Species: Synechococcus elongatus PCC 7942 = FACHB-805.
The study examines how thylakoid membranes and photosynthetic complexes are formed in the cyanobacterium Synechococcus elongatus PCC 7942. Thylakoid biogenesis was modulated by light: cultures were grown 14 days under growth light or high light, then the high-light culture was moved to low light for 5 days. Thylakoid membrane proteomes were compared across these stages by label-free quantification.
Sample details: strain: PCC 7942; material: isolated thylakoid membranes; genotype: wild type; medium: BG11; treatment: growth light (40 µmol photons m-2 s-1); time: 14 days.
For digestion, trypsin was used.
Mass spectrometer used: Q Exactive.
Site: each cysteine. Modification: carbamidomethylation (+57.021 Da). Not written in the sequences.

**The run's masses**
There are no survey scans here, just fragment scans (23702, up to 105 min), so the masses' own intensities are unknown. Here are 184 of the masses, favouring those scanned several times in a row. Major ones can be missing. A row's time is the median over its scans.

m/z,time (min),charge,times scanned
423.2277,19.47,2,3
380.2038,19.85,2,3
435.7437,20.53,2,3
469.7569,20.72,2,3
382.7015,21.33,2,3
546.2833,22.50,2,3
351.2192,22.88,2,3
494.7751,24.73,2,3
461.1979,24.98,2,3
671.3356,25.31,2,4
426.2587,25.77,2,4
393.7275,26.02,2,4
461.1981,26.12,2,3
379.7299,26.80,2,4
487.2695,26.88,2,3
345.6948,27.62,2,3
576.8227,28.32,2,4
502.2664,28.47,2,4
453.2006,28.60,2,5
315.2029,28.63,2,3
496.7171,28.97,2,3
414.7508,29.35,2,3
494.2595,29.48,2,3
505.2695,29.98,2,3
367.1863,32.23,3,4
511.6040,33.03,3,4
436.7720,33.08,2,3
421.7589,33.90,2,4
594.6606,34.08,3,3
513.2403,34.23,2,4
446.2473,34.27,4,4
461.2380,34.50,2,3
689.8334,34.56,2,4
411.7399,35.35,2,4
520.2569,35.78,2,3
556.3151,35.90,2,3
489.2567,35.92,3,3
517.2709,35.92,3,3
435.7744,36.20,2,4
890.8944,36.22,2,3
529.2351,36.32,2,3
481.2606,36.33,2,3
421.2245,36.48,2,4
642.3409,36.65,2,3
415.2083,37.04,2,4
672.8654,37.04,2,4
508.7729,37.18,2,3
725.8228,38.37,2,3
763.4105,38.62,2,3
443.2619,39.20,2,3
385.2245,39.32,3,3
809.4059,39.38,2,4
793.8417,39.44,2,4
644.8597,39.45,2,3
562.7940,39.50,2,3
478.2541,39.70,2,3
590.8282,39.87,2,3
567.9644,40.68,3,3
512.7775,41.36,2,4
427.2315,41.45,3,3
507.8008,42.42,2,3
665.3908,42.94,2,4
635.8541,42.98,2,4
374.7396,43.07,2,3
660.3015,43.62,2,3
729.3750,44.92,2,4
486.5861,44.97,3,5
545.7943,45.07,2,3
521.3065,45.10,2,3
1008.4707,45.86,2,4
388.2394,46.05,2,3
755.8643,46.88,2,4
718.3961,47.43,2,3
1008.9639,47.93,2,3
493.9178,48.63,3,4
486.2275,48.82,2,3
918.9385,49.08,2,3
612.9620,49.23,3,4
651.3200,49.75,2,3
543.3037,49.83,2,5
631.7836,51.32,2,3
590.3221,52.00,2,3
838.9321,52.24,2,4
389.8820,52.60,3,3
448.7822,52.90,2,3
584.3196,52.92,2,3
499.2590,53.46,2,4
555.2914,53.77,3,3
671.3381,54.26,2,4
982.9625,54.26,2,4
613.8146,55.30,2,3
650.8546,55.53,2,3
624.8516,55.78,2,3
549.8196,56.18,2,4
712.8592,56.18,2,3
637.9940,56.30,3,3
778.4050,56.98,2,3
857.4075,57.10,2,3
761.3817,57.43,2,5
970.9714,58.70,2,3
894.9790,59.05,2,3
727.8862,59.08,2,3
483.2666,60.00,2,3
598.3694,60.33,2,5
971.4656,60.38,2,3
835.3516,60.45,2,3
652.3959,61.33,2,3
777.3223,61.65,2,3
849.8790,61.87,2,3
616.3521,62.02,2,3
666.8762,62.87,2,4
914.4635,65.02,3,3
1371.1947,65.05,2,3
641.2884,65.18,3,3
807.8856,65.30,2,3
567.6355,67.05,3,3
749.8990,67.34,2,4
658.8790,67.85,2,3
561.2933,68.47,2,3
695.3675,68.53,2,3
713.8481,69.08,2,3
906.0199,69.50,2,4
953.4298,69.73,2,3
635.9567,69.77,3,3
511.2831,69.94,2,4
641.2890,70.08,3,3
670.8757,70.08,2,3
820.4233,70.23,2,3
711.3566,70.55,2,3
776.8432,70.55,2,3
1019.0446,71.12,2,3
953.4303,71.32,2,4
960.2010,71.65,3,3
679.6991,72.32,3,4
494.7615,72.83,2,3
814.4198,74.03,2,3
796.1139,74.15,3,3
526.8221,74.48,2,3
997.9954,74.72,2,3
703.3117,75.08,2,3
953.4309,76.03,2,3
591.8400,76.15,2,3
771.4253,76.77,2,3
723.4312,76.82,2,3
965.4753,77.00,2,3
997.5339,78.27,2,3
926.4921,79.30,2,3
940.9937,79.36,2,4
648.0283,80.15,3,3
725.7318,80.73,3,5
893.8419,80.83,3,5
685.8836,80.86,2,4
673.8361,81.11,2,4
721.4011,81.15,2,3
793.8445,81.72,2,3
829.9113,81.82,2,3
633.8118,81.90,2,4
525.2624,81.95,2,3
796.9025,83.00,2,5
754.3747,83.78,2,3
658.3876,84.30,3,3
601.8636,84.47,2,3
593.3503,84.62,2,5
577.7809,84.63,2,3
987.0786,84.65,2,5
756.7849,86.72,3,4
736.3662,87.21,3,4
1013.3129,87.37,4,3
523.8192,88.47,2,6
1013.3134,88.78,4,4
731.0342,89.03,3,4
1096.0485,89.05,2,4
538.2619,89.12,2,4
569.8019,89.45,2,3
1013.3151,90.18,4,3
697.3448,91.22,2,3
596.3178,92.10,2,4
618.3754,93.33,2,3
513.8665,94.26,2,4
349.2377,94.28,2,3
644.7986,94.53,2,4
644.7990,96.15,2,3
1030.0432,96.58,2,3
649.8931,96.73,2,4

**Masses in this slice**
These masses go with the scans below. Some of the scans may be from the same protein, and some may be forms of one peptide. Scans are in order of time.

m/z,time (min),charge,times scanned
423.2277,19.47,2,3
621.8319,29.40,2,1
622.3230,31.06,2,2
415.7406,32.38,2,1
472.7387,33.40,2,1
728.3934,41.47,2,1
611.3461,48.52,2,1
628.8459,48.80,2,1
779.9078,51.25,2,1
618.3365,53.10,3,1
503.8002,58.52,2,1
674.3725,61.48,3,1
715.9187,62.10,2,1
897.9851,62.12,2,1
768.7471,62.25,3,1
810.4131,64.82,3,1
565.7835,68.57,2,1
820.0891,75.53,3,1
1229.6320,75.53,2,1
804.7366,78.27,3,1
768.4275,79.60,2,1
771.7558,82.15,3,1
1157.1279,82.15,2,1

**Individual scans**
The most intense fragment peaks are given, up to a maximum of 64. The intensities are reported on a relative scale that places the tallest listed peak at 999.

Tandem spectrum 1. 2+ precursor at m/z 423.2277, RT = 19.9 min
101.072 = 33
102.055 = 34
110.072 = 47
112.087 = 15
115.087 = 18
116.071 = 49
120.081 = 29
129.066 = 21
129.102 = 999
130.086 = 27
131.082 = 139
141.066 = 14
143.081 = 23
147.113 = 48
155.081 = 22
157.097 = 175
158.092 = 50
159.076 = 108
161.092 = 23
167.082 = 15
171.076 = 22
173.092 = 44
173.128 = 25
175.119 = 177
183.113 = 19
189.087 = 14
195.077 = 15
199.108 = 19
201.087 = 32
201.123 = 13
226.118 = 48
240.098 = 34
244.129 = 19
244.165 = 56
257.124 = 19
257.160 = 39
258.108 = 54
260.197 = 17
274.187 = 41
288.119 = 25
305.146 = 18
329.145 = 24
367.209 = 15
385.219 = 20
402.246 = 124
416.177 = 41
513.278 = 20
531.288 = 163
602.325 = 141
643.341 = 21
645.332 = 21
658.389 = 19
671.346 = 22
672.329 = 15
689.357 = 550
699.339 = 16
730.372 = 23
Assigned peaks: 175.12 y1 +R, 274.19 y2 +V, 402.25 y3 +Q, 531.29 y4 +E, 602.33 y5 +A, 689.36 y6 +S, 157.10 b2 +GV, 244.13 b3 +S, 158.09 y1-NH3, 257.16 y2-NH3, 385.22 y3-NH3, 513.28 y4-H2O, 672.33 y6-NH3, 226.12 b3-H2O, 129.10 a2, 131.08 int. SA-CO, 141.07 int. SA-H2O, 159.08 int. SA, 173.09 int. AE-CO, 201.09 int. AE, 240.10 int. EQ-H2O, 258.11 int. EQ, 288.12 int. SAE, 329.15 int. AEQ, 416.18 int. SAEQ, 101.07 imm(Q), 102.06 imm(E), 112.09 imm(R-NH3)
Proposed peptides:
#1 GVSAEQVR, probability 0.99

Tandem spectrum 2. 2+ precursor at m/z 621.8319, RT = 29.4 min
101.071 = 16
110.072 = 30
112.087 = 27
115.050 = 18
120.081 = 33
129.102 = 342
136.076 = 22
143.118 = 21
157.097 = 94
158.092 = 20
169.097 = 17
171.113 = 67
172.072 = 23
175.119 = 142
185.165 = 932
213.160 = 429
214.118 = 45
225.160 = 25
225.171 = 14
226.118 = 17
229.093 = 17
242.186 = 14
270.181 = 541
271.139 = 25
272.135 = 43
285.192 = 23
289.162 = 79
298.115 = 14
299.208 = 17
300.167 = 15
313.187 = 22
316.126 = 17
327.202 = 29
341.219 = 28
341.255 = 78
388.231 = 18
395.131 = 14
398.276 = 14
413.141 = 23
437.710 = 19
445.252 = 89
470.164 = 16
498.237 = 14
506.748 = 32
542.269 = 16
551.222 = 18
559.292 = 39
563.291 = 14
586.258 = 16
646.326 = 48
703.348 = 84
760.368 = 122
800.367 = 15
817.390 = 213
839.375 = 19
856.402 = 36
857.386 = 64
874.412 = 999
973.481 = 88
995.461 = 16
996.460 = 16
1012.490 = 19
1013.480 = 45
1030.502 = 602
Assigned peaks: 175.12 y1 +R, 289.16 y2 +N, 388.23 y3 +V, 445.25 y4 +G, 559.29 y5 +N, 646.33 y6 +S, 703.35 y7 +G, 760.37 y8 +G, 817.39 y9 +G, 874.41 y10 +G, 437.71 y10^2+, 973.48 y11 +V, 1030.50 y12 +G, 213.16 b2 +VI, 270.18 b3 +G, 158.09 y1-NH3, 272.14 y2-NH3, 542.27 y5-NH3, 800.37 y9-NH3, 856.40 y10-H2O, 857.39 y10-NH3, 1012.49 y12-H2O, 1013.48 y12-NH3, 506.75 y12-H2O^2+, 563.29 y13-H2O^2+, 185.17 a2, 242.19 a3, 115.05 int. GG, 129.10 int. GV-CO, 143.12 int. IG-CO, 157.10 int. GV, 171.11 int. IG, 172.07 int. NG, 214.12 int. VN, 229.09 int. GGGG, 271.14 int. NGV, 316.13 int. GGSN, 327.20 int. IGVG, 112.09 imm(R-NH3)
Proposed peptides:
#1 VIGVGGGGSNGVNR, probability 0.99

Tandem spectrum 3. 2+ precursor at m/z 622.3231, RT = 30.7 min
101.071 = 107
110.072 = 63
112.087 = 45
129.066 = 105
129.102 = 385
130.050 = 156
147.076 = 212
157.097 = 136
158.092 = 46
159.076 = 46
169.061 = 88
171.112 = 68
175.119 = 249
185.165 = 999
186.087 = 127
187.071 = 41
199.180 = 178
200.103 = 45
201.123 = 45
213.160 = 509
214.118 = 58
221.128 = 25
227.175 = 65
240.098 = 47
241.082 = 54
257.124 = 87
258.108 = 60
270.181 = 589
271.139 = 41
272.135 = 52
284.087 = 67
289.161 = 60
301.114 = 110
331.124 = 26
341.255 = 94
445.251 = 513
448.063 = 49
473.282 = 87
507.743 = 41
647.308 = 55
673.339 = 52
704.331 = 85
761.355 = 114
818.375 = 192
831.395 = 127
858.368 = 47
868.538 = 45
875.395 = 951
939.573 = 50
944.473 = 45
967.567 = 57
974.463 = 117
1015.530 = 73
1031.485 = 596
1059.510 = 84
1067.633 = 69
Against scan 2, the neutral mass is about 0.98 Da heavier. The peaks in common include that scan's b2, b3, y1, y2 and y4. Shifted by that mass: scan 2's y6 to 647.31, y7 to 704.33, y8 to 761.36, y9 to 818.38, y10 to 875.40.
Assigned peaks: 175.12 y1 +R, 289.16 y2 +N, 445.25 y4 +GV, 647.31 y6 +SN[Deamidated], 704.33 y7 +G, 761.36 y8 +G, 818.38 y9 +G, 875.40 y10 +G, 974.46 y11 +V, 1031.49 y12 +G, 213.16 b2 +VI, 270.18 b3 +G, 158.09 y1-NH3, 272.14 y2-NH3, 858.37 y10-NH3, 185.17 a2, 129.10 int. GV-CO, 157.10 int. GV, 171.11 int. IG, 214.12 int. VN, 271.14 int. GVN, 112.09 imm(R-NH3)
Proposed peptides:
#1 VIGVGGGGSN[Deamidated]GVNR, probability 0.98

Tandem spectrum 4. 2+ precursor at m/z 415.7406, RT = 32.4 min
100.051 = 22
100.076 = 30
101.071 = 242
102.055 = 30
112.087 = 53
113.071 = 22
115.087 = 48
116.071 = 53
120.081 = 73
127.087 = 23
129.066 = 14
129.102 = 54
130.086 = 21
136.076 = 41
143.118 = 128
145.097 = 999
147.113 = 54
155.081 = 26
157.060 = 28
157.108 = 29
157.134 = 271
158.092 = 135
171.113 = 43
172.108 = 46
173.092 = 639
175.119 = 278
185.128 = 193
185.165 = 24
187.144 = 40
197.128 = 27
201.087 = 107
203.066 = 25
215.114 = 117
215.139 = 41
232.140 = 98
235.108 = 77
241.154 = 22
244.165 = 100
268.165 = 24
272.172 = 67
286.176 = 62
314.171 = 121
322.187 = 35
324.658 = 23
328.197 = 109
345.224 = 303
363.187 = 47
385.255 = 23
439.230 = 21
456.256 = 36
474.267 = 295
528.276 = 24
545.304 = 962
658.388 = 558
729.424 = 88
Assigned peaks: 175.12 y1 +R, 232.14 y2 +G, 345.22 y3 +L, 474.27 y4 +E, 545.30 y5 +A, 658.39 y6 +I, 729.42 y7 +A, 173.09 b2 +TA, 286.18 b3 +I, 157.11 y1-H2O, 158.09 y1-NH3, 215.11 y2-NH3, 328.20 y3-NH3, 456.26 y4-H2O, 528.28 y5-NH3, 155.08 b2-H2O, 268.17 b3-H2O, 145.10 a2, 143.12 int. LG-CO, 157.13 int. AI-CO, 171.11 int. LG, 185.13 int. AI, 201.09 int. AE, 314.17 int. IAE, 102.06 imm(E), 112.09 imm(R-NH3)
Proposed peptides:
#1 TAIAELGR, probability 0.99

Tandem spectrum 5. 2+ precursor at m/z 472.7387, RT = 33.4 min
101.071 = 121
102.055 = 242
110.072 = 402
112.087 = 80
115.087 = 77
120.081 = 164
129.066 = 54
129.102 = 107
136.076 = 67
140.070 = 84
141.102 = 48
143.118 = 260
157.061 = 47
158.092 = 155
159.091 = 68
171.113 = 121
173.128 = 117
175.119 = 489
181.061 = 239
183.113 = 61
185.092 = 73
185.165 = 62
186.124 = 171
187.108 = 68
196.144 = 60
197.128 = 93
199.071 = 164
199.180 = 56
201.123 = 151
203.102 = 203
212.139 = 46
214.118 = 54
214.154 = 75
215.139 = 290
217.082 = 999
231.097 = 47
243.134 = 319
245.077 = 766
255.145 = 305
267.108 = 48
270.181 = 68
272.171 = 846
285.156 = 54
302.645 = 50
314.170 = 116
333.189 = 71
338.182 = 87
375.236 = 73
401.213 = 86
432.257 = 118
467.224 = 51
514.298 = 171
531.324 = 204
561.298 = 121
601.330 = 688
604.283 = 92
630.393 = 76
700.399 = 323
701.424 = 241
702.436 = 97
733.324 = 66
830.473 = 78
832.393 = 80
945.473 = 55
Assigned peaks: 175.12 y1 +R, 272.17 y2 +P, 401.21 y3 +E, 514.30 y4 +L, 601.33 y5 +S, 700.40 y6 +V, 245.08 b2 +DE, 158.09 y1-NH3, 255.15 y2-NH3, 217.08 a2, 173.13 int. SL-CO, 183.11 int. SL-H2O, 187.11 int. VS, 201.12 int. SL, 215.14 int. LE-CO, 243.13 int. LE, 102.06 imm(E), 112.09 imm(R-NH3)
Proposed peptides:
#1 DEVSLEPR, probability 0.99

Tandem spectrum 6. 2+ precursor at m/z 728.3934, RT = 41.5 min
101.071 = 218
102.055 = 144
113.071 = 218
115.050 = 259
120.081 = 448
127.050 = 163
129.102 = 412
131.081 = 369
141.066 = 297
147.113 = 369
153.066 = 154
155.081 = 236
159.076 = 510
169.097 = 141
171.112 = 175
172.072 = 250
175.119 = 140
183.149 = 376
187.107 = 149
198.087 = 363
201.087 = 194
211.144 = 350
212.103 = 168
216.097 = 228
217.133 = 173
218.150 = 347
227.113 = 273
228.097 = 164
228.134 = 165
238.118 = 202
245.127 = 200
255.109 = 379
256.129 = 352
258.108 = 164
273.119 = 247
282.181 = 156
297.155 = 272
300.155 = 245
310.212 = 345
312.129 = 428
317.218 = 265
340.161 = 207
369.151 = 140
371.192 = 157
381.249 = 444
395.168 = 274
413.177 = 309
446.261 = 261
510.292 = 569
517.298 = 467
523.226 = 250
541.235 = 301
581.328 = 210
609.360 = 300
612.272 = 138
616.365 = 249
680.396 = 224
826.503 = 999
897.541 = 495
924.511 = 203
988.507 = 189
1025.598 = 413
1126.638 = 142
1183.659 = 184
Assigned peaks: 147.11 y1 +K, 218.15 y2 +A, 317.22 y3 +V, 446.26 y4 +E, 517.30 y5 +A, 616.37 y6 +V, 826.50 y8 +PI, 897.54 y9 +A, 1025.60 y11 +GA, 1126.64 y12 +T, 1183.66 y13 +G, 115.05 b2 +GG, 172.07 b3 +G, 273.12 b4 +T, 129.10 y1-H2O, 255.11 b4-H2O, 312.13 b5-H2O, 413.18 b6-H2O, 541.24 b8-H2O, 612.27 b9-H2O, 198.09 int. GGT-H2O, 216.10 int. GGT, 282.18 int. API, 297.16 int. GAAP, 300.16 int. VAE, 310.21 int. PIV, 371.19 int. AEVA, 381.25 int. APIV, 510.29 int. PIVAE, 609.36 int. PIVAEV, 102.06 imm(E)
Proposed peptides:
#1 GGGTGTGAAPIVAEVAK, probability 0.99

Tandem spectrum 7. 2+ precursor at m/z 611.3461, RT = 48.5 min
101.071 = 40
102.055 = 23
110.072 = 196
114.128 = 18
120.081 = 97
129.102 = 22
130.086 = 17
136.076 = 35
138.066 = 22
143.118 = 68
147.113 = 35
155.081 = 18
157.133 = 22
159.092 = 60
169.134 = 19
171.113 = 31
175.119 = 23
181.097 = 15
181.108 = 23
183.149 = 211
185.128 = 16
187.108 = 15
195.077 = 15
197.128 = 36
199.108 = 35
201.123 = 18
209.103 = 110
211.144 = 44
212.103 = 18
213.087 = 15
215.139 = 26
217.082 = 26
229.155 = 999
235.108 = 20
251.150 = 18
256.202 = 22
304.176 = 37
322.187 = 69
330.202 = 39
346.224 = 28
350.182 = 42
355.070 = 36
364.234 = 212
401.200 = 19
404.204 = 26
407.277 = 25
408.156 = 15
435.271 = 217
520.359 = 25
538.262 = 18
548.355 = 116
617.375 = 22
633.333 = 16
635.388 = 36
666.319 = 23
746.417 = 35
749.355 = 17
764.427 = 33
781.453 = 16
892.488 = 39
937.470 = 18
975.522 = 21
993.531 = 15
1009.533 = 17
Assigned peaks: 229.16 y2 +PI, 330.20 y3 +T, 364.23 b3 +LLH, 435.27 b4 +A, 548.36 b5 +I, 635.39 b6 +S, 764.43 b7 +E, 892.49 b8 +Q, 993.53 b9 +T, 211.14 y2-H2O, 346.22 b3-H2O, 617.38 b6-H2O, 746.42 b7-H2O, 975.52 b9-H2O, 407.28 a4, 520.36 a5, 157.13 int. AI-CO, 171.11 int. TP-CO, 181.10 int. TP-H2O, 181.11 int. HA-CO, 185.13 int. AI, 199.11 int. TP, 201.12 int. IS, 209.10 int. HA, 217.08 int. SE, 251.15 int. LH, 322.19 int. LHA, 401.20 int. AISE, 101.07 imm(Q), 102.06 imm(E), 110.07 imm(H)
Proposed peptides:
#1 LLHAISEQTPI, probability 0.99

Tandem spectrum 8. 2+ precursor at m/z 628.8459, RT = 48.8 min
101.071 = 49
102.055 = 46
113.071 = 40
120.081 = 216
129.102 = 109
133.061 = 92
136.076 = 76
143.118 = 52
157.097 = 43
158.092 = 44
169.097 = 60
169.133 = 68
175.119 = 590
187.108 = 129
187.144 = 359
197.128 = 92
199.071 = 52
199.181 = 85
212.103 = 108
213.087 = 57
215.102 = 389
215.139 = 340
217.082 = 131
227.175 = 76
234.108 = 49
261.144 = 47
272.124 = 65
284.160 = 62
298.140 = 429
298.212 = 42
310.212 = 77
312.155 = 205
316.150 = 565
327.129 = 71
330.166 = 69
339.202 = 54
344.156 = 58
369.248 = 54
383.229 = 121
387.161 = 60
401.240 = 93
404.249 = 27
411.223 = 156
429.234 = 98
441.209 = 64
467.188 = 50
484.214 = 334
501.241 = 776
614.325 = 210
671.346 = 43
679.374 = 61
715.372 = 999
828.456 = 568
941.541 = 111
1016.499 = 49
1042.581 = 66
Assigned peaks: 175.12 y1 +R, 501.24 y4 +PND, 614.33 y5 +I, 715.37 y6 +T, 828.46 y7 +I, 941.54 y8 +L, 1042.58 y9 +T, 215.10 b2 +VD, 316.15 b3 +T, 429.23 b4 +L, 158.09 y1-NH3, 387.16 y3-NH3, 484.21 y4-NH3, 298.14 b3-H2O, 411.22 b4-H2O, 187.11 a2, 401.24 a4, 187.14 int. TL-CO, 197.13 int. TL-H2O, 199.07 int. DT-H2O, 199.18 int. LI-CO, 212.10 int. PN, 215.14 int. TL, 217.08 int. DT, 227.18 int. LI, 312.16 int. DTL-H2O, 327.13 int. PND, 330.17 int. DTL
Proposed peptides:
#1 VDTLITIPNDR, probability 0.99

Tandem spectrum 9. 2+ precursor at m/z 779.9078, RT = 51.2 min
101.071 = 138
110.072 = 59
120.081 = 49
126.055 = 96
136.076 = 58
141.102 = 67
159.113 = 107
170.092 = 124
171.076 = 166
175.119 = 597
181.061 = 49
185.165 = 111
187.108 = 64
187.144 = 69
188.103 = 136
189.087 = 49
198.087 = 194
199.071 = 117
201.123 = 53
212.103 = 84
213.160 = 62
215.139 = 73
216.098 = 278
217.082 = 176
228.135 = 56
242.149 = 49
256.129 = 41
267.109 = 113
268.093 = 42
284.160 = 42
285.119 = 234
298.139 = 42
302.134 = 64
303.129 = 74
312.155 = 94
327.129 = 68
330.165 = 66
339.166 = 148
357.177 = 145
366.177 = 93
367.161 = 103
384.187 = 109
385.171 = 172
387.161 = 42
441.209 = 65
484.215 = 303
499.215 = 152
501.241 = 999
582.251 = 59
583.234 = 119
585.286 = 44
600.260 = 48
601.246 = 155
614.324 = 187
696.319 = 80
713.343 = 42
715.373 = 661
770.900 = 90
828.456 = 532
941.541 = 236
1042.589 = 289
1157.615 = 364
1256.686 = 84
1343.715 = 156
Compared with scan 8, this peptide measures about 302.12 Da heavier. The peaks in common include that scan's y1, y4, y5, y6, y7, y8 and y9.
Assigned peaks: 175.12 y1 +R, 501.24 y4 +PND, 614.32 y5 +I, 715.37 y6 +T, 828.46 y7 +I, 941.54 y8 +L, 1042.59 y9 +T, 1157.62 y10 +D, 1256.69 y11 +V, 1343.72 y12 +S, 216.10 b2 +QS, 303.13 b3 +S, 387.16 y3-NH3, 484.22 y4-NH3, 198.09 b2-H2O, 199.07 b2-NH3, 285.12 b3-H2O, 384.19 b4-H2O, 385.17 b4-NH3, 499.22 b5-H2O, 600.26 b6-H2O, 601.25 b6-NH3, 713.34 b7-H2O, 101.07 a1, 188.10 a2, 770.90 parent-H2O^2+, 159.11 int. SV-CO, 187.11 int. SV, 187.14 int. TL-CO, 189.09 int. DT-CO, 212.10 int. PN, 215.14 int. TL, 217.08 int. DT, 302.13 int. SVD, 312.16 int. DTL-H2O, 327.13 int. PND, 330.17 int. DTL
Proposed peptides:
#1 QSSVDTLITIPNDR, probability 0.99

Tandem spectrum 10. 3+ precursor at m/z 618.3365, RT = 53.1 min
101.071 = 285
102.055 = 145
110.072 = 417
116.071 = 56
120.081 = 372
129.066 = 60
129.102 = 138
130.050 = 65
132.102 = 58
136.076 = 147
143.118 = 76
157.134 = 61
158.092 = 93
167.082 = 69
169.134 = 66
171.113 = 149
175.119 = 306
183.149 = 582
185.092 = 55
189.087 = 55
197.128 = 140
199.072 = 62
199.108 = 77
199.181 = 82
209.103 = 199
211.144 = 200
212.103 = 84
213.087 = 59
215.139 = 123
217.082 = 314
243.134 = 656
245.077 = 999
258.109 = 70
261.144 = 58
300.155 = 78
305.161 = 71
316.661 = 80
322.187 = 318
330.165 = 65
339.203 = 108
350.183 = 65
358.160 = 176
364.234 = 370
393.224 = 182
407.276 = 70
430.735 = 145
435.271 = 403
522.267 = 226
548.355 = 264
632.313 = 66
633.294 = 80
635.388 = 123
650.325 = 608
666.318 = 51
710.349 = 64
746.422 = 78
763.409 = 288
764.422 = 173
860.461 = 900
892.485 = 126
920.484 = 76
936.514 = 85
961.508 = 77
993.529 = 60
Relative to scan 7, the neutral mass is about 631.31 Da heavier. The peaks in common include scan 7's b3, b4, b5, b6, b8 and b9. Moved by the same mass: scan 7's y2 to 860.46 (y7 here), y3 to 961.51 (y8 here).
Assigned peaks: 175.12 y1 +R, 322.19 y2 +F, 393.22 y3 +A, 522.27 y4 +E, 650.33 y5 +Q, 763.41 y6 +I, 860.46 y7 +P, 430.74 y7^2+, 961.51 y8 +T, 364.23 b3 +LLH, 435.27 b4 +A, 548.36 b5 +I, 635.39 b6 +S, 892.49 b8 +EQ, 993.53 b9 +T, 158.09 y1-NH3, 305.16 y2-NH3, 632.31 y5-H2O, 633.29 y5-NH3, 316.66 y5-H2O^2+, 746.42 b7-H2O, 199.18 a2, 407.28 a4, 171.11 int. TP-CO, 183.15 int. PI-CO, 189.09 int. SE-CO, 199.07 int. SE-H2O, 199.11 int. TP, 209.10 int. HA, 211.14 int. PI, 217.08 int. SE, 258.11 int. EQ, 330.17 int. ISE, 339.20 int. PIQ, 101.07 imm(Q), 102.06 imm(E), 110.07 imm(H), 120.08 imm(F)
Proposed peptides:
#1 LLHAISEQTPIQEAFR, probability 0.99

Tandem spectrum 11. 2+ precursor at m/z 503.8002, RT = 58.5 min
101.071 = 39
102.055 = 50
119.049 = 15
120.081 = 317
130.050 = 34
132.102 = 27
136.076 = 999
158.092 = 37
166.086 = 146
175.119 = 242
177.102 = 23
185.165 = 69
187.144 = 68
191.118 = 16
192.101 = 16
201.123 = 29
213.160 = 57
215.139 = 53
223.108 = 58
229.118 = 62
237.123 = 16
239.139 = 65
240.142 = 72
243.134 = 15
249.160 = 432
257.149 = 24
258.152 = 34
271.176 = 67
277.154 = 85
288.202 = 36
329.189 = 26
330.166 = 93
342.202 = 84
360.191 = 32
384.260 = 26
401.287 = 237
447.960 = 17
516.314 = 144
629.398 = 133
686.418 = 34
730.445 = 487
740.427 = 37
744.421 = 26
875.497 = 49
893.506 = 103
Assigned peaks: 175.12 y1 +R, 288.20 y2 +L, 401.29 y3 +L, 516.31 y4 +D, 629.40 y5 +L, 730.45 y6 +T, 893.51 y7 +Y, 277.15 b2 +LY, 158.09 y1-NH3, 271.18 y2-NH3, 384.26 y3-NH3, 875.50 y7-H2O, 360.19 b3-H2O, 249.16 a2, 187.14 int. TL-CO, 201.12 int. LD-CO, 215.14 int. TL, 229.12 int. LD, 330.17 int. TLD, 342.20 int. LDL, 136.08 imm(Y)
Proposed peptides:
#1 LYTLDLLR, probability 0.99

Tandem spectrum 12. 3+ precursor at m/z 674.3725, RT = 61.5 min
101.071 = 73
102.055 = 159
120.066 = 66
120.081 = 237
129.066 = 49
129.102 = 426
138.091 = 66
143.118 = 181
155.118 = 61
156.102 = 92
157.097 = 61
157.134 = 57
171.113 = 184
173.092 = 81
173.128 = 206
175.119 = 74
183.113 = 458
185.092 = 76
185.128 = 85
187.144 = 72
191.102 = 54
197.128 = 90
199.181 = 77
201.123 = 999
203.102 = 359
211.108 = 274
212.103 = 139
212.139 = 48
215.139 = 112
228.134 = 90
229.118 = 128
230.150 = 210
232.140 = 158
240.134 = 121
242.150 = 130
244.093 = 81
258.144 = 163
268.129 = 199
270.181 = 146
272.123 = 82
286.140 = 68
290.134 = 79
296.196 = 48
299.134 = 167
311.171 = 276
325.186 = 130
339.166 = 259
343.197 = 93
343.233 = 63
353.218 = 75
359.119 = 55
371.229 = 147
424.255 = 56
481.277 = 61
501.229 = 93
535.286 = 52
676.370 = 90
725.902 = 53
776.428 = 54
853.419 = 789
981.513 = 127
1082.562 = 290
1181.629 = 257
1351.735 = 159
Assigned peaks: 175.12 y1 +R, 232.14 y2 +G, 853.42 y7, 981.51 y8 +K, 1082.56 y9 +T, 1181.63 y10 +V, 1351.74 y12 +GI, 676.37 y12^2+, 725.90 y13^2+ +V, 776.43 y14^2+ +T, 229.12 b2 +EV, 286.14 b3 +G, 211.11 b2-H2O, 268.13 b3-H2O, 339.17 b4-H2O, 102.06 a1, 201.12 a2, 258.14 a3, 101.07 int. GA-CO, 129.07 int. GA, 129.10 int. VG-CO, 143.12 int. GI-CO, 157.10 int. VG, 157.13 int. AL-CO, 171.11 int. GI, 185.13 int. AL, 187.14 int. LT-CO, 197.13 int. LT-H2O, 212.14 int. TK-H2O, 215.14 int. LT, 228.13 int. VGA, 230.15 int. TK, 242.15 int. GAL, 270.18 int. VGI, 343.20 int. GALT, 371.23 int. LTVG, 120.08 imm(F)
Proposed peptides:
#1 EVGALTVGIVTKPFTFEGR, probability 0.99

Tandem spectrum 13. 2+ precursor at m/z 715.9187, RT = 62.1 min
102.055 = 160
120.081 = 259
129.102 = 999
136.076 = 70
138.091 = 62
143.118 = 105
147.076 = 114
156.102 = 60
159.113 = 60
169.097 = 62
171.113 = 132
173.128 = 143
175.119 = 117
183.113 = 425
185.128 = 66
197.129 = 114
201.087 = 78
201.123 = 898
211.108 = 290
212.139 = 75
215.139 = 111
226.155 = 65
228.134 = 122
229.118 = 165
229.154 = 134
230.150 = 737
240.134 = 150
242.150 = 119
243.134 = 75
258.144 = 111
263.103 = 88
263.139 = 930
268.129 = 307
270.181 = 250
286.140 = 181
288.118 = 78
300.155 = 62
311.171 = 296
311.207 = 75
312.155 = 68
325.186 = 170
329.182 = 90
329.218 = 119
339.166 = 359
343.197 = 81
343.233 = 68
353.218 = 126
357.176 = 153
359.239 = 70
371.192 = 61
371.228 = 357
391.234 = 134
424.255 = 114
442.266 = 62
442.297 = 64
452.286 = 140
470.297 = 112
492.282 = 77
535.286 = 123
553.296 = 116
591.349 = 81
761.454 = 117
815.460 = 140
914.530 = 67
Compared with scan 12, the neutral mass is about 590.27 Da lighter. The peaks in common include that scan's b2 and b3. Moved by the same mass: scan 12's y7 to 263.14 (y2 here), y8 to 391.23 (y3 here), y9 to 492.28 (y4 here), y10 to 591.35 (y5 here), y12 to 761.45 (y7 here).
Assigned peaks: 263.14 y2 +PF, 391.23 y3 +K, 492.28 y4 +T, 591.35 y5 +V, 761.45 y7 +GI, 229.12 b2 +EV, 286.14 b3 +G, 357.18 b4 +A, 211.11 b2-H2O, 268.13 b3-H2O, 339.17 b4-H2O, 553.30 b6-H2O, 102.06 a1, 201.12 a2, 258.14 a3, 329.18 a4, 228.13 int. VGA, 242.15 int. GAL, 270.18 int. VGI, 311.21 int. VTK-H2O, 329.22 int. VTK, 343.20 int. GALT, 371.23 int. LTVG, 120.08 imm(F)
Proposed peptides:
#1 EVGALTVGIVTKPF, probability 0.99

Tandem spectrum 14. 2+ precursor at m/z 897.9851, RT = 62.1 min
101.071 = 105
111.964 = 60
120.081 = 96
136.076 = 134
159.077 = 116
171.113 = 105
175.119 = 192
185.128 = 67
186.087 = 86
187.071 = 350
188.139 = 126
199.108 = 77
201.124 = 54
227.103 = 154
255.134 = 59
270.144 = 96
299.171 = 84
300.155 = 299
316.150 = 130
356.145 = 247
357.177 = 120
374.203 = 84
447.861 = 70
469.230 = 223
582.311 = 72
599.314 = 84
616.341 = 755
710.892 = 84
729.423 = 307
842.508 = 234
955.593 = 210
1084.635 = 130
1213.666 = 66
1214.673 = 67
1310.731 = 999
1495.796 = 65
Assigned peaks: 175.12 y1 +R, 616.34 y6, 729.42 y7 +I, 842.51 y8 +I, 955.59 y9 +L, 1084.64 y10 +E, 1310.73 y12 +PE, 187.07 b2 +DA, 300.16 b3 +L, 357.18 b4 +G, 599.31 y6-NH3, 710.89 y13-H2O^2+, 159.08 a2, 171.11 int. LG, 185.13 int. AL, 186.09 int. GQ, 199.11 int. PE-CO, 227.10 int. PE, 299.17 int. LGQ, 356.15 int. PEE, 469.23 int. PEEL, 582.31 int. PEELI, 101.07 imm(Q)
Proposed peptides:
#1 DALGQPEELIIPSSVAR, probability 0.99

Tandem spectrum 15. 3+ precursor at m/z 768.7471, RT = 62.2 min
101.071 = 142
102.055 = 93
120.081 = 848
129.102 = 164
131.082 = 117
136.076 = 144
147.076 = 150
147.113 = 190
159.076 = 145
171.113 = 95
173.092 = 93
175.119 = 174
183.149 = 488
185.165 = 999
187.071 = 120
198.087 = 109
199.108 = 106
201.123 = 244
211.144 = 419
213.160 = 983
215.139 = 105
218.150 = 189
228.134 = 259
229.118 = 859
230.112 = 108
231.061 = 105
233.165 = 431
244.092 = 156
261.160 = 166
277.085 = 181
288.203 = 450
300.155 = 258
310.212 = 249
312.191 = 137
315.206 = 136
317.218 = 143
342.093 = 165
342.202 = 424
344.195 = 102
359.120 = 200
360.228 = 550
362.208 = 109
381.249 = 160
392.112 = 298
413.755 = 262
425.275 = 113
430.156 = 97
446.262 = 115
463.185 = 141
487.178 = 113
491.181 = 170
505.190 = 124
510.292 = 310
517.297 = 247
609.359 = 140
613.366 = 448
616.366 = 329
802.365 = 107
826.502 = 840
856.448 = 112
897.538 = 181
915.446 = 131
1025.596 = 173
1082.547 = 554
Compared with scan 6, the neutral mass is about 848.45 Da heavier. Recurring here: that scan's y2, y3, y4, y5, y6, y8, y9 and y11.
Assigned peaks: 147.11 y1 +K, 218.15 y2 +A, 317.22 y3 +V, 446.26 y4 +E, 517.30 y5 +A, 616.37 y6 +V, 826.50 y8 +PI, 413.76 y8^2+, 897.54 y9 +A, 1025.60 y11 +GA, 213.16 b2 +LV, 360.23 b3 +F, 129.10 y1-H2O, 201.12 y2-NH3, 185.17 a2, 230.11 int. TAG, 300.16 int. VAE, 310.21 int. PIV, 344.20 int. FIT-H2O, 362.21 int. FIT, 381.25 int. APIV, 510.29 int. PIVAE, 609.36 int. PIVAEV, 102.06 imm(E), 120.08 imm(F)
Proposed peptides:
#1 LVFITAGM[Oxidation]GGGTGTGAAPIVAEVAK, probability 0.90

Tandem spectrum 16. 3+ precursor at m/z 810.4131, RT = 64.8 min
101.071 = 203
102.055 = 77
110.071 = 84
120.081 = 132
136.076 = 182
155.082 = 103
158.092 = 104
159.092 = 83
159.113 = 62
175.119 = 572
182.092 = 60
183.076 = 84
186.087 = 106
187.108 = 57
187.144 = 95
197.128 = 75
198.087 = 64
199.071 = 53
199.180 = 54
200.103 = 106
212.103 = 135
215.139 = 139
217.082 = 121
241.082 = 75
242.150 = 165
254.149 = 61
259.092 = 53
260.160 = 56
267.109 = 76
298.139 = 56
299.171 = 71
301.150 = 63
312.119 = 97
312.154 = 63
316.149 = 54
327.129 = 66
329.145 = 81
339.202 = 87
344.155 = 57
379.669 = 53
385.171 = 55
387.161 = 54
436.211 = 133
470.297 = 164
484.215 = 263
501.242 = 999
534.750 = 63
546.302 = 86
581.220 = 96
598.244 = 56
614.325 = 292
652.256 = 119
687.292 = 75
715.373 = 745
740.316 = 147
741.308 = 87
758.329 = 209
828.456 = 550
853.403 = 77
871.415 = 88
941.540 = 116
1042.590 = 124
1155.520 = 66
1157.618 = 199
Compared with scan 9, this peptide measures about 870.42 Da heavier. Shared peaks include that scan's y1, y4, y5, y6, y7, y8, y9 and y10.
Assigned peaks: 175.12 y1 +R, 501.24 y4 +PND, 614.33 y5 +I, 715.37 y6 +T, 828.46 y7 +I, 941.54 y8 +L, 1042.59 y9 +T, 1157.62 y10 +D, 200.10 b2 +QA, 329.15 b3 +E, 687.29 b7, 758.33 b8 +A, 871.42 b9 +L, 158.09 y1-NH3, 387.16 y3-NH3, 484.22 y4-NH3, 182.09 b2-H2O, 183.08 b2-NH3, 312.12 b3-NH3, 598.24 b6-H2O, 740.32 b8-H2O, 741.31 b8-NH3, 853.40 b9-H2O, 1155.52 b12-H2O, 101.07 a1, 301.15 a3, 159.11 int. SV-CO, 187.11 int. SV, 187.14 int. TL-CO, 197.13 int. TL-H2O, 199.07 int. DT-H2O, 212.10 int. PN, 215.14 int. TL, 217.08 int. DT, 241.08 int. EE-H2O, 242.15 int. LQ, 259.09 int. EE, 298.14 int. VDT-H2O, 316.15 int. VDT, 327.13 int. PND, 102.06 imm(E)
Proposed peptides:
#1 QAEEGTAALQSSVDTLITIPNDR, probability 0.99

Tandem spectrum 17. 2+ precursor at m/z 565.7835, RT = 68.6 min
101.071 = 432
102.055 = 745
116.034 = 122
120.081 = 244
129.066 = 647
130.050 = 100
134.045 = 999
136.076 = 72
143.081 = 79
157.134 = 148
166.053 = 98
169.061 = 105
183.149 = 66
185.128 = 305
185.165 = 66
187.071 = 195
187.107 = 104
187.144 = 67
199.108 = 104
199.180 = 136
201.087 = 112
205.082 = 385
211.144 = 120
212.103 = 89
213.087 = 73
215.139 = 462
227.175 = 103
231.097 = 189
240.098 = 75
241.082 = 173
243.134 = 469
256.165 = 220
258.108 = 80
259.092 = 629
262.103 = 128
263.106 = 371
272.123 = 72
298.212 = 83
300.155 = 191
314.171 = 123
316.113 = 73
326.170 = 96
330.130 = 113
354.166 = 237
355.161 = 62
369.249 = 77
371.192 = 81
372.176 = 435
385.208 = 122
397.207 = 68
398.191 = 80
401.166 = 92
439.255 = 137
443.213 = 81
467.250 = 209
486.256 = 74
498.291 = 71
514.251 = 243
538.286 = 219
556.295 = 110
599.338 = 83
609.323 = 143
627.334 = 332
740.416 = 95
Assigned peaks: 134.05 y1 +D, 205.08 y2 +A, 262.10 y3 +G, 259.09 b2 +EE, 372.18 b3 +L, 556.30 b5 +IA, 627.33 b6 +A, 740.42 b7 +L, 116.03 y1-H2O, 187.07 y2-H2O, 241.08 b2-H2O, 354.17 b3-H2O, 467.25 b4-H2O, 538.29 b5-H2O, 609.32 b6-H2O, 102.06 a1, 231.10 a2, 599.34 a6, 101.07 int. GA-CO, 129.07 int. GA, 143.08 int. AA, 157.13 int. IA-CO, 185.13 int. IA, 199.18 int. LI-CO, 215.14 int. EL-CO, 227.18 int. LI, 240.10 int. EGA-H2O, 243.13 int. EL, 256.17 int. IAA, 258.11 int. EGA, 298.21 int. LIA, 300.16 int. LEG, 314.17 int. ALE, 369.25 int. LIAA, 371.19 int. ALEG, 385.21 int. AALE
Proposed peptides:
#1 EELIAALEGAD, probability 0.99

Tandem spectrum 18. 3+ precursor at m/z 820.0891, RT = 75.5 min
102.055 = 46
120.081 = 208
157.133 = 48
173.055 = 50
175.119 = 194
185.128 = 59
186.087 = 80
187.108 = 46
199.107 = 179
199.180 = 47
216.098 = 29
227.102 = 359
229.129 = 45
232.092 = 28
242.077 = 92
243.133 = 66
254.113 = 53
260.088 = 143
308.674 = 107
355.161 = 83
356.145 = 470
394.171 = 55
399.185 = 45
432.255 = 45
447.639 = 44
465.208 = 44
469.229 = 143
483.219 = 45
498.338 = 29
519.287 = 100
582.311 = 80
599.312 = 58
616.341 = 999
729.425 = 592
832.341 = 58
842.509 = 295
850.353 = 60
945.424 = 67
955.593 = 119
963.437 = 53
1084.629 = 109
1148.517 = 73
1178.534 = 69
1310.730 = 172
Against scan 14, the neutral mass is about 663.29 Da heavier. Recurring here: scan 14's y1, y6, y7, y8, y9, y10 and y12. Moved by the same mass: that scan's b2 to 850.35 (b9 here), b3 to 963.44 (b10 here).
Assigned peaks: 175.12 y1 +R, 432.26 y4 +SVA, 519.29 y5 +S, 616.34 y6 +P, 308.67 y6^2+, 729.43 y7 +I, 842.51 y8 +I, 955.59 y9 +L, 1084.63 y10 +E, 1310.73 y12 +PE, 173.06 b2 +DG, 260.09 b3 +S, 850.35 b9, 963.44 b10 +L, 1148.52 b12 +GQ, 229.13 y2-NH3, 599.31 y6-NH3, 242.08 b3-H2O, 355.16 b4-H2O, 832.34 b9-H2O, 945.42 b10-H2O, 232.09 a3, 157.13 int. AL-CO, 185.13 int. AL, 186.09 int. GQ, 187.11 int. SV, 199.11 int. PE-CO, 227.10 int. PE, 243.13 int. EL, 356.15 int. PEE, 469.23 int. PEEL, 582.31 int. PEELI, 102.06 imm(E), 120.08 imm(F)
Proposed peptides:
#1 DGSLSGFDALGQPEELIIPSSVAR, probability 0.99

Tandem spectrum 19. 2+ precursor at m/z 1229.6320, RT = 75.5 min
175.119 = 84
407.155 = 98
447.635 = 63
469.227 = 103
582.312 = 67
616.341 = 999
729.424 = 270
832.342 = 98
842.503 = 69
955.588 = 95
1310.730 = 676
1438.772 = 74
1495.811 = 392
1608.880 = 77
The same neutral mass as scan 18, in a different charge state and at about the same time. Shared peaks include that scan's y1, y6, y7, y8, y9 and y12.
Assigned peaks: 175.12 y1 +R, 616.34 y6, 729.42 y7 +I, 842.50 y8 +I, 955.59 y9 +L, 1310.73 y12 +PEE, 1438.77 y13 +Q, 1495.81 y14 +G, 1608.88 y15 +L, 832.34 b9-H2O, 407.16 int. SGFD, 469.23 int. PEEL, 582.31 int. PEELI
Proposed peptides:
#1 DGSLSGFDALGQPEELIIPSSVAR, probability 0.90

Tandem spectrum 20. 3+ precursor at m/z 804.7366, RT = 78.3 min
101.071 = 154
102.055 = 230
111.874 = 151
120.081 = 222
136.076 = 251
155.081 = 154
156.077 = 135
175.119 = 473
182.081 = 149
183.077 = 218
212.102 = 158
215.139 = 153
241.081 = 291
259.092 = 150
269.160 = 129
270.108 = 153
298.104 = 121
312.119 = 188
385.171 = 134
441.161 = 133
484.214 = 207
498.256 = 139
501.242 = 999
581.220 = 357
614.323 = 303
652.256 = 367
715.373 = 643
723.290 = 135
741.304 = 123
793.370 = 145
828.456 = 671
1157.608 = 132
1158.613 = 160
Compared with scan 16, the neutral mass is about 17.03 Da lighter. The peaks in common include scan 16's y1, y4, y5, y6, y7 and y10. Shifted by that mass: that scan's b2 to 183.08, b3 to 312.12, b8 to 741.30.
Assigned peaks: 175.12 y1 +R, 501.24 y4 +PND, 614.32 y5 +I, 715.37 y6 +T, 828.46 y7 +I, 1157.61 y10 +DTL, 183.08 b2 +[Gln->pyro-Glu]-QA, 312.12 b3 +E, 441.16 b4 +E, 741.30 b8, 484.21 y4-NH3, 581.22 b6-H2O, 652.26 b7-H2O, 723.29 b8-H2O, 155.08 a2, 212.10 int. PN, 215.14 int. TL, 241.08 int. EE-H2O, 259.09 int. EE, 101.07 imm(Q), 102.06 imm(E), 1158.61 y10 isotope
Proposed peptides:
#1 [Gln->pyro-Glu]-QAEEGTAALQSSVDTLITIPNDR, probability 0.90

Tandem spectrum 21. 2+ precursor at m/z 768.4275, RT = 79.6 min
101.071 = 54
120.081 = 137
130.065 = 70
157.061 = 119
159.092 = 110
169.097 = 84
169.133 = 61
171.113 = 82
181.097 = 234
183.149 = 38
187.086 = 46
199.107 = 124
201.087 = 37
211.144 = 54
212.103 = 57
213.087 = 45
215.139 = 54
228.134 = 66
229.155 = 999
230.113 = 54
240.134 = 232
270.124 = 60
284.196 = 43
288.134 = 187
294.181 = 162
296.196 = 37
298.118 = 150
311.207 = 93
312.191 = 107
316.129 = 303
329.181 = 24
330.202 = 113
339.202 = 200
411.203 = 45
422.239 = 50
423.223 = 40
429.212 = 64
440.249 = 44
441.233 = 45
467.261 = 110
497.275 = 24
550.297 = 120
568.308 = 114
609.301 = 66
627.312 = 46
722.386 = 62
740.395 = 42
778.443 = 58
Assigned peaks: 229.16 y2 +PL, 330.20 y3 +T, 316.13 b2 +EW, 429.21 b3 +L, 627.31 b5 +PT, 740.40 b6 +I, 211.14 y2-H2O, 312.19 y3-H2O, 440.25 y4-H2O, 441.23 y4-NH3, 778.44 y8-H2O, 298.12 b2-H2O, 411.20 b3-H2O, 609.30 b5-H2O, 722.39 b6-H2O, 288.13 a2, 169.10 int. PA, 171.11 int. AV, 181.10 int. PT-H2O, 199.11 int. PT, 212.10 int. QT-H2O, 215.14 int. TI, 228.13 int. VQ, 230.11 int. QT, 240.13 int. PAA, 329.18 int. VQT, 339.20 int. PAAV, 467.26 int. PAAVQ, 568.31 int. PAAVQT, 101.07 imm(Q), 159.09 imm(W)
Proposed peptides:
#1 EWLPTIPAAVQTPL, probability 0.90

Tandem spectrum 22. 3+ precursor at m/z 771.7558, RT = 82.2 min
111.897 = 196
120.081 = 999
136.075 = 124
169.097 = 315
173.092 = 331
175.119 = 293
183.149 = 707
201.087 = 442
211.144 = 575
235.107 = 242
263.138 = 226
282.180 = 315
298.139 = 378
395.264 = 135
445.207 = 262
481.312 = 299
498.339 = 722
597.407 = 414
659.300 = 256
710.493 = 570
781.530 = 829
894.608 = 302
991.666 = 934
Assigned peaks: 175.12 y1 +R, 498.34 y4 +PIL, 597.41 y5 +V, 710.49 y6 +I, 781.53 y7 +A, 894.61 y8 +L, 991.67 y9 +P, 201.09 b2 +AE, 481.31 y4-NH3, 173.09 a2, 169.10 int. PA, 183.15 int. PL-CO, 211.14 int. PL, 235.11 int. FS, 282.18 int. PLA, 298.14 int. PAE, 395.26 int. PLAI, 445.21 int. PAEF, 659.30 int. PAEFVD, 120.08 imm(F)
Proposed peptides:
#1 AETPAEFVDFSQPLAIVPILR, probability 0.90

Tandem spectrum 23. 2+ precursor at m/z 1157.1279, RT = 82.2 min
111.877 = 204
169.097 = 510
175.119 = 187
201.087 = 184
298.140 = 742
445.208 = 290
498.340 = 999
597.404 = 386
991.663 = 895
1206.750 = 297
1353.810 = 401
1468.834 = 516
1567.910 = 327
Same neutral mass as scan 22, in a different charge state and at about the same time. Shared peaks include scan 22's b2, y1, y4, y5 and y9.
Assigned peaks: 175.12 y1 +R, 498.34 y4 +PIL, 597.40 y5 +V, 991.66 y9, 1206.75 y11 +SQ, 1353.81 y12 +F, 1468.83 y13 +D, 1567.91 y14 +V, 201.09 b2 +AE, 169.10 int. PA, 298.14 int. PAE, 445.21 int. PAEF
Proposed peptides:
#1 AETPAEFVDFSQPLAIVPILR, probability 0.90

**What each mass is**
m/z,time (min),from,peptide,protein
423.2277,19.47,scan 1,GVSAEQVR,upp
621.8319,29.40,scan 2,VIGVGGGGSNGVNR,ftsZ
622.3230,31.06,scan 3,VIGVGGGGSN[Deamidated]GVNR,ftsZ
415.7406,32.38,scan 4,TAIAELGR,upp
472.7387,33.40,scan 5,DEVSLEPR,upp
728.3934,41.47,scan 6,GGGTGTGAAPIVAEVAK,ftsZ
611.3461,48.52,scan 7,LLHAISEQTPI,ftsZ
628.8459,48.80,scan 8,VDTLITIPNDR,ftsZ
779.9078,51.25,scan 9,QSSVDTLITIPNDR,ftsZ
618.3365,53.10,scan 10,LLHAISEQTPIQEAFR,ftsZ
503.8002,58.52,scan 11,LYTLDLLR,upp
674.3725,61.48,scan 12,EVGALTVGIVTKPFTFEGR,ftsZ
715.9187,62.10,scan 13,EVGALTVGIVTKPF,ftsZ
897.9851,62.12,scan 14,DALGQPEELIIPSSVAR,ftsZ
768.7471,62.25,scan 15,LVFITAGM[Oxidation]GGGTGTGAAPIVAEVAK,ftsZ
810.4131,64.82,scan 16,QAEEGTAALQSSVDTLITIPNDR,ftsZ
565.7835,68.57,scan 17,EELIAALEGAD,ftsZ
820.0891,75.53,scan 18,DGSLSGFDALGQPEELIIPSSVAR,ftsZ
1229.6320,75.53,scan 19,DGSLSGFDALGQPEELIIPSSVAR,ftsZ
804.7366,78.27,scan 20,[Gln->pyro-Glu]-QAEEGTAALQSSVDTLITIPNDR,ftsZ
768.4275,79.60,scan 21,EWLPTIPAAVQTPL,upp
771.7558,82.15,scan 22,AETPAEFVDFSQPLAIVPILR,upp
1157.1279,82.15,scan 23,AETPAEFVDFSQPLAIVPILR,upp

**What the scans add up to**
- Scans 1, 4, 5, 11, 21, 22 and 23: 6 peptides of Uracil phosphoribosyltransferase (upp, Q31MH4). These scans cover residues 34-41, 50-84, 110-117, 147-154 and 157-164 of its 217 residues.
- Scans 2, 3, 6, 7, 8, 9, 10, 12, 13, 14, 15, 16, 17, 18, 19 and 20: 13 peptides of Cell division protein FtsZ (ftsZ, O85785). These scans cover residues 16-39, 42-55, 113-167 and 172-210 of its 393 residues.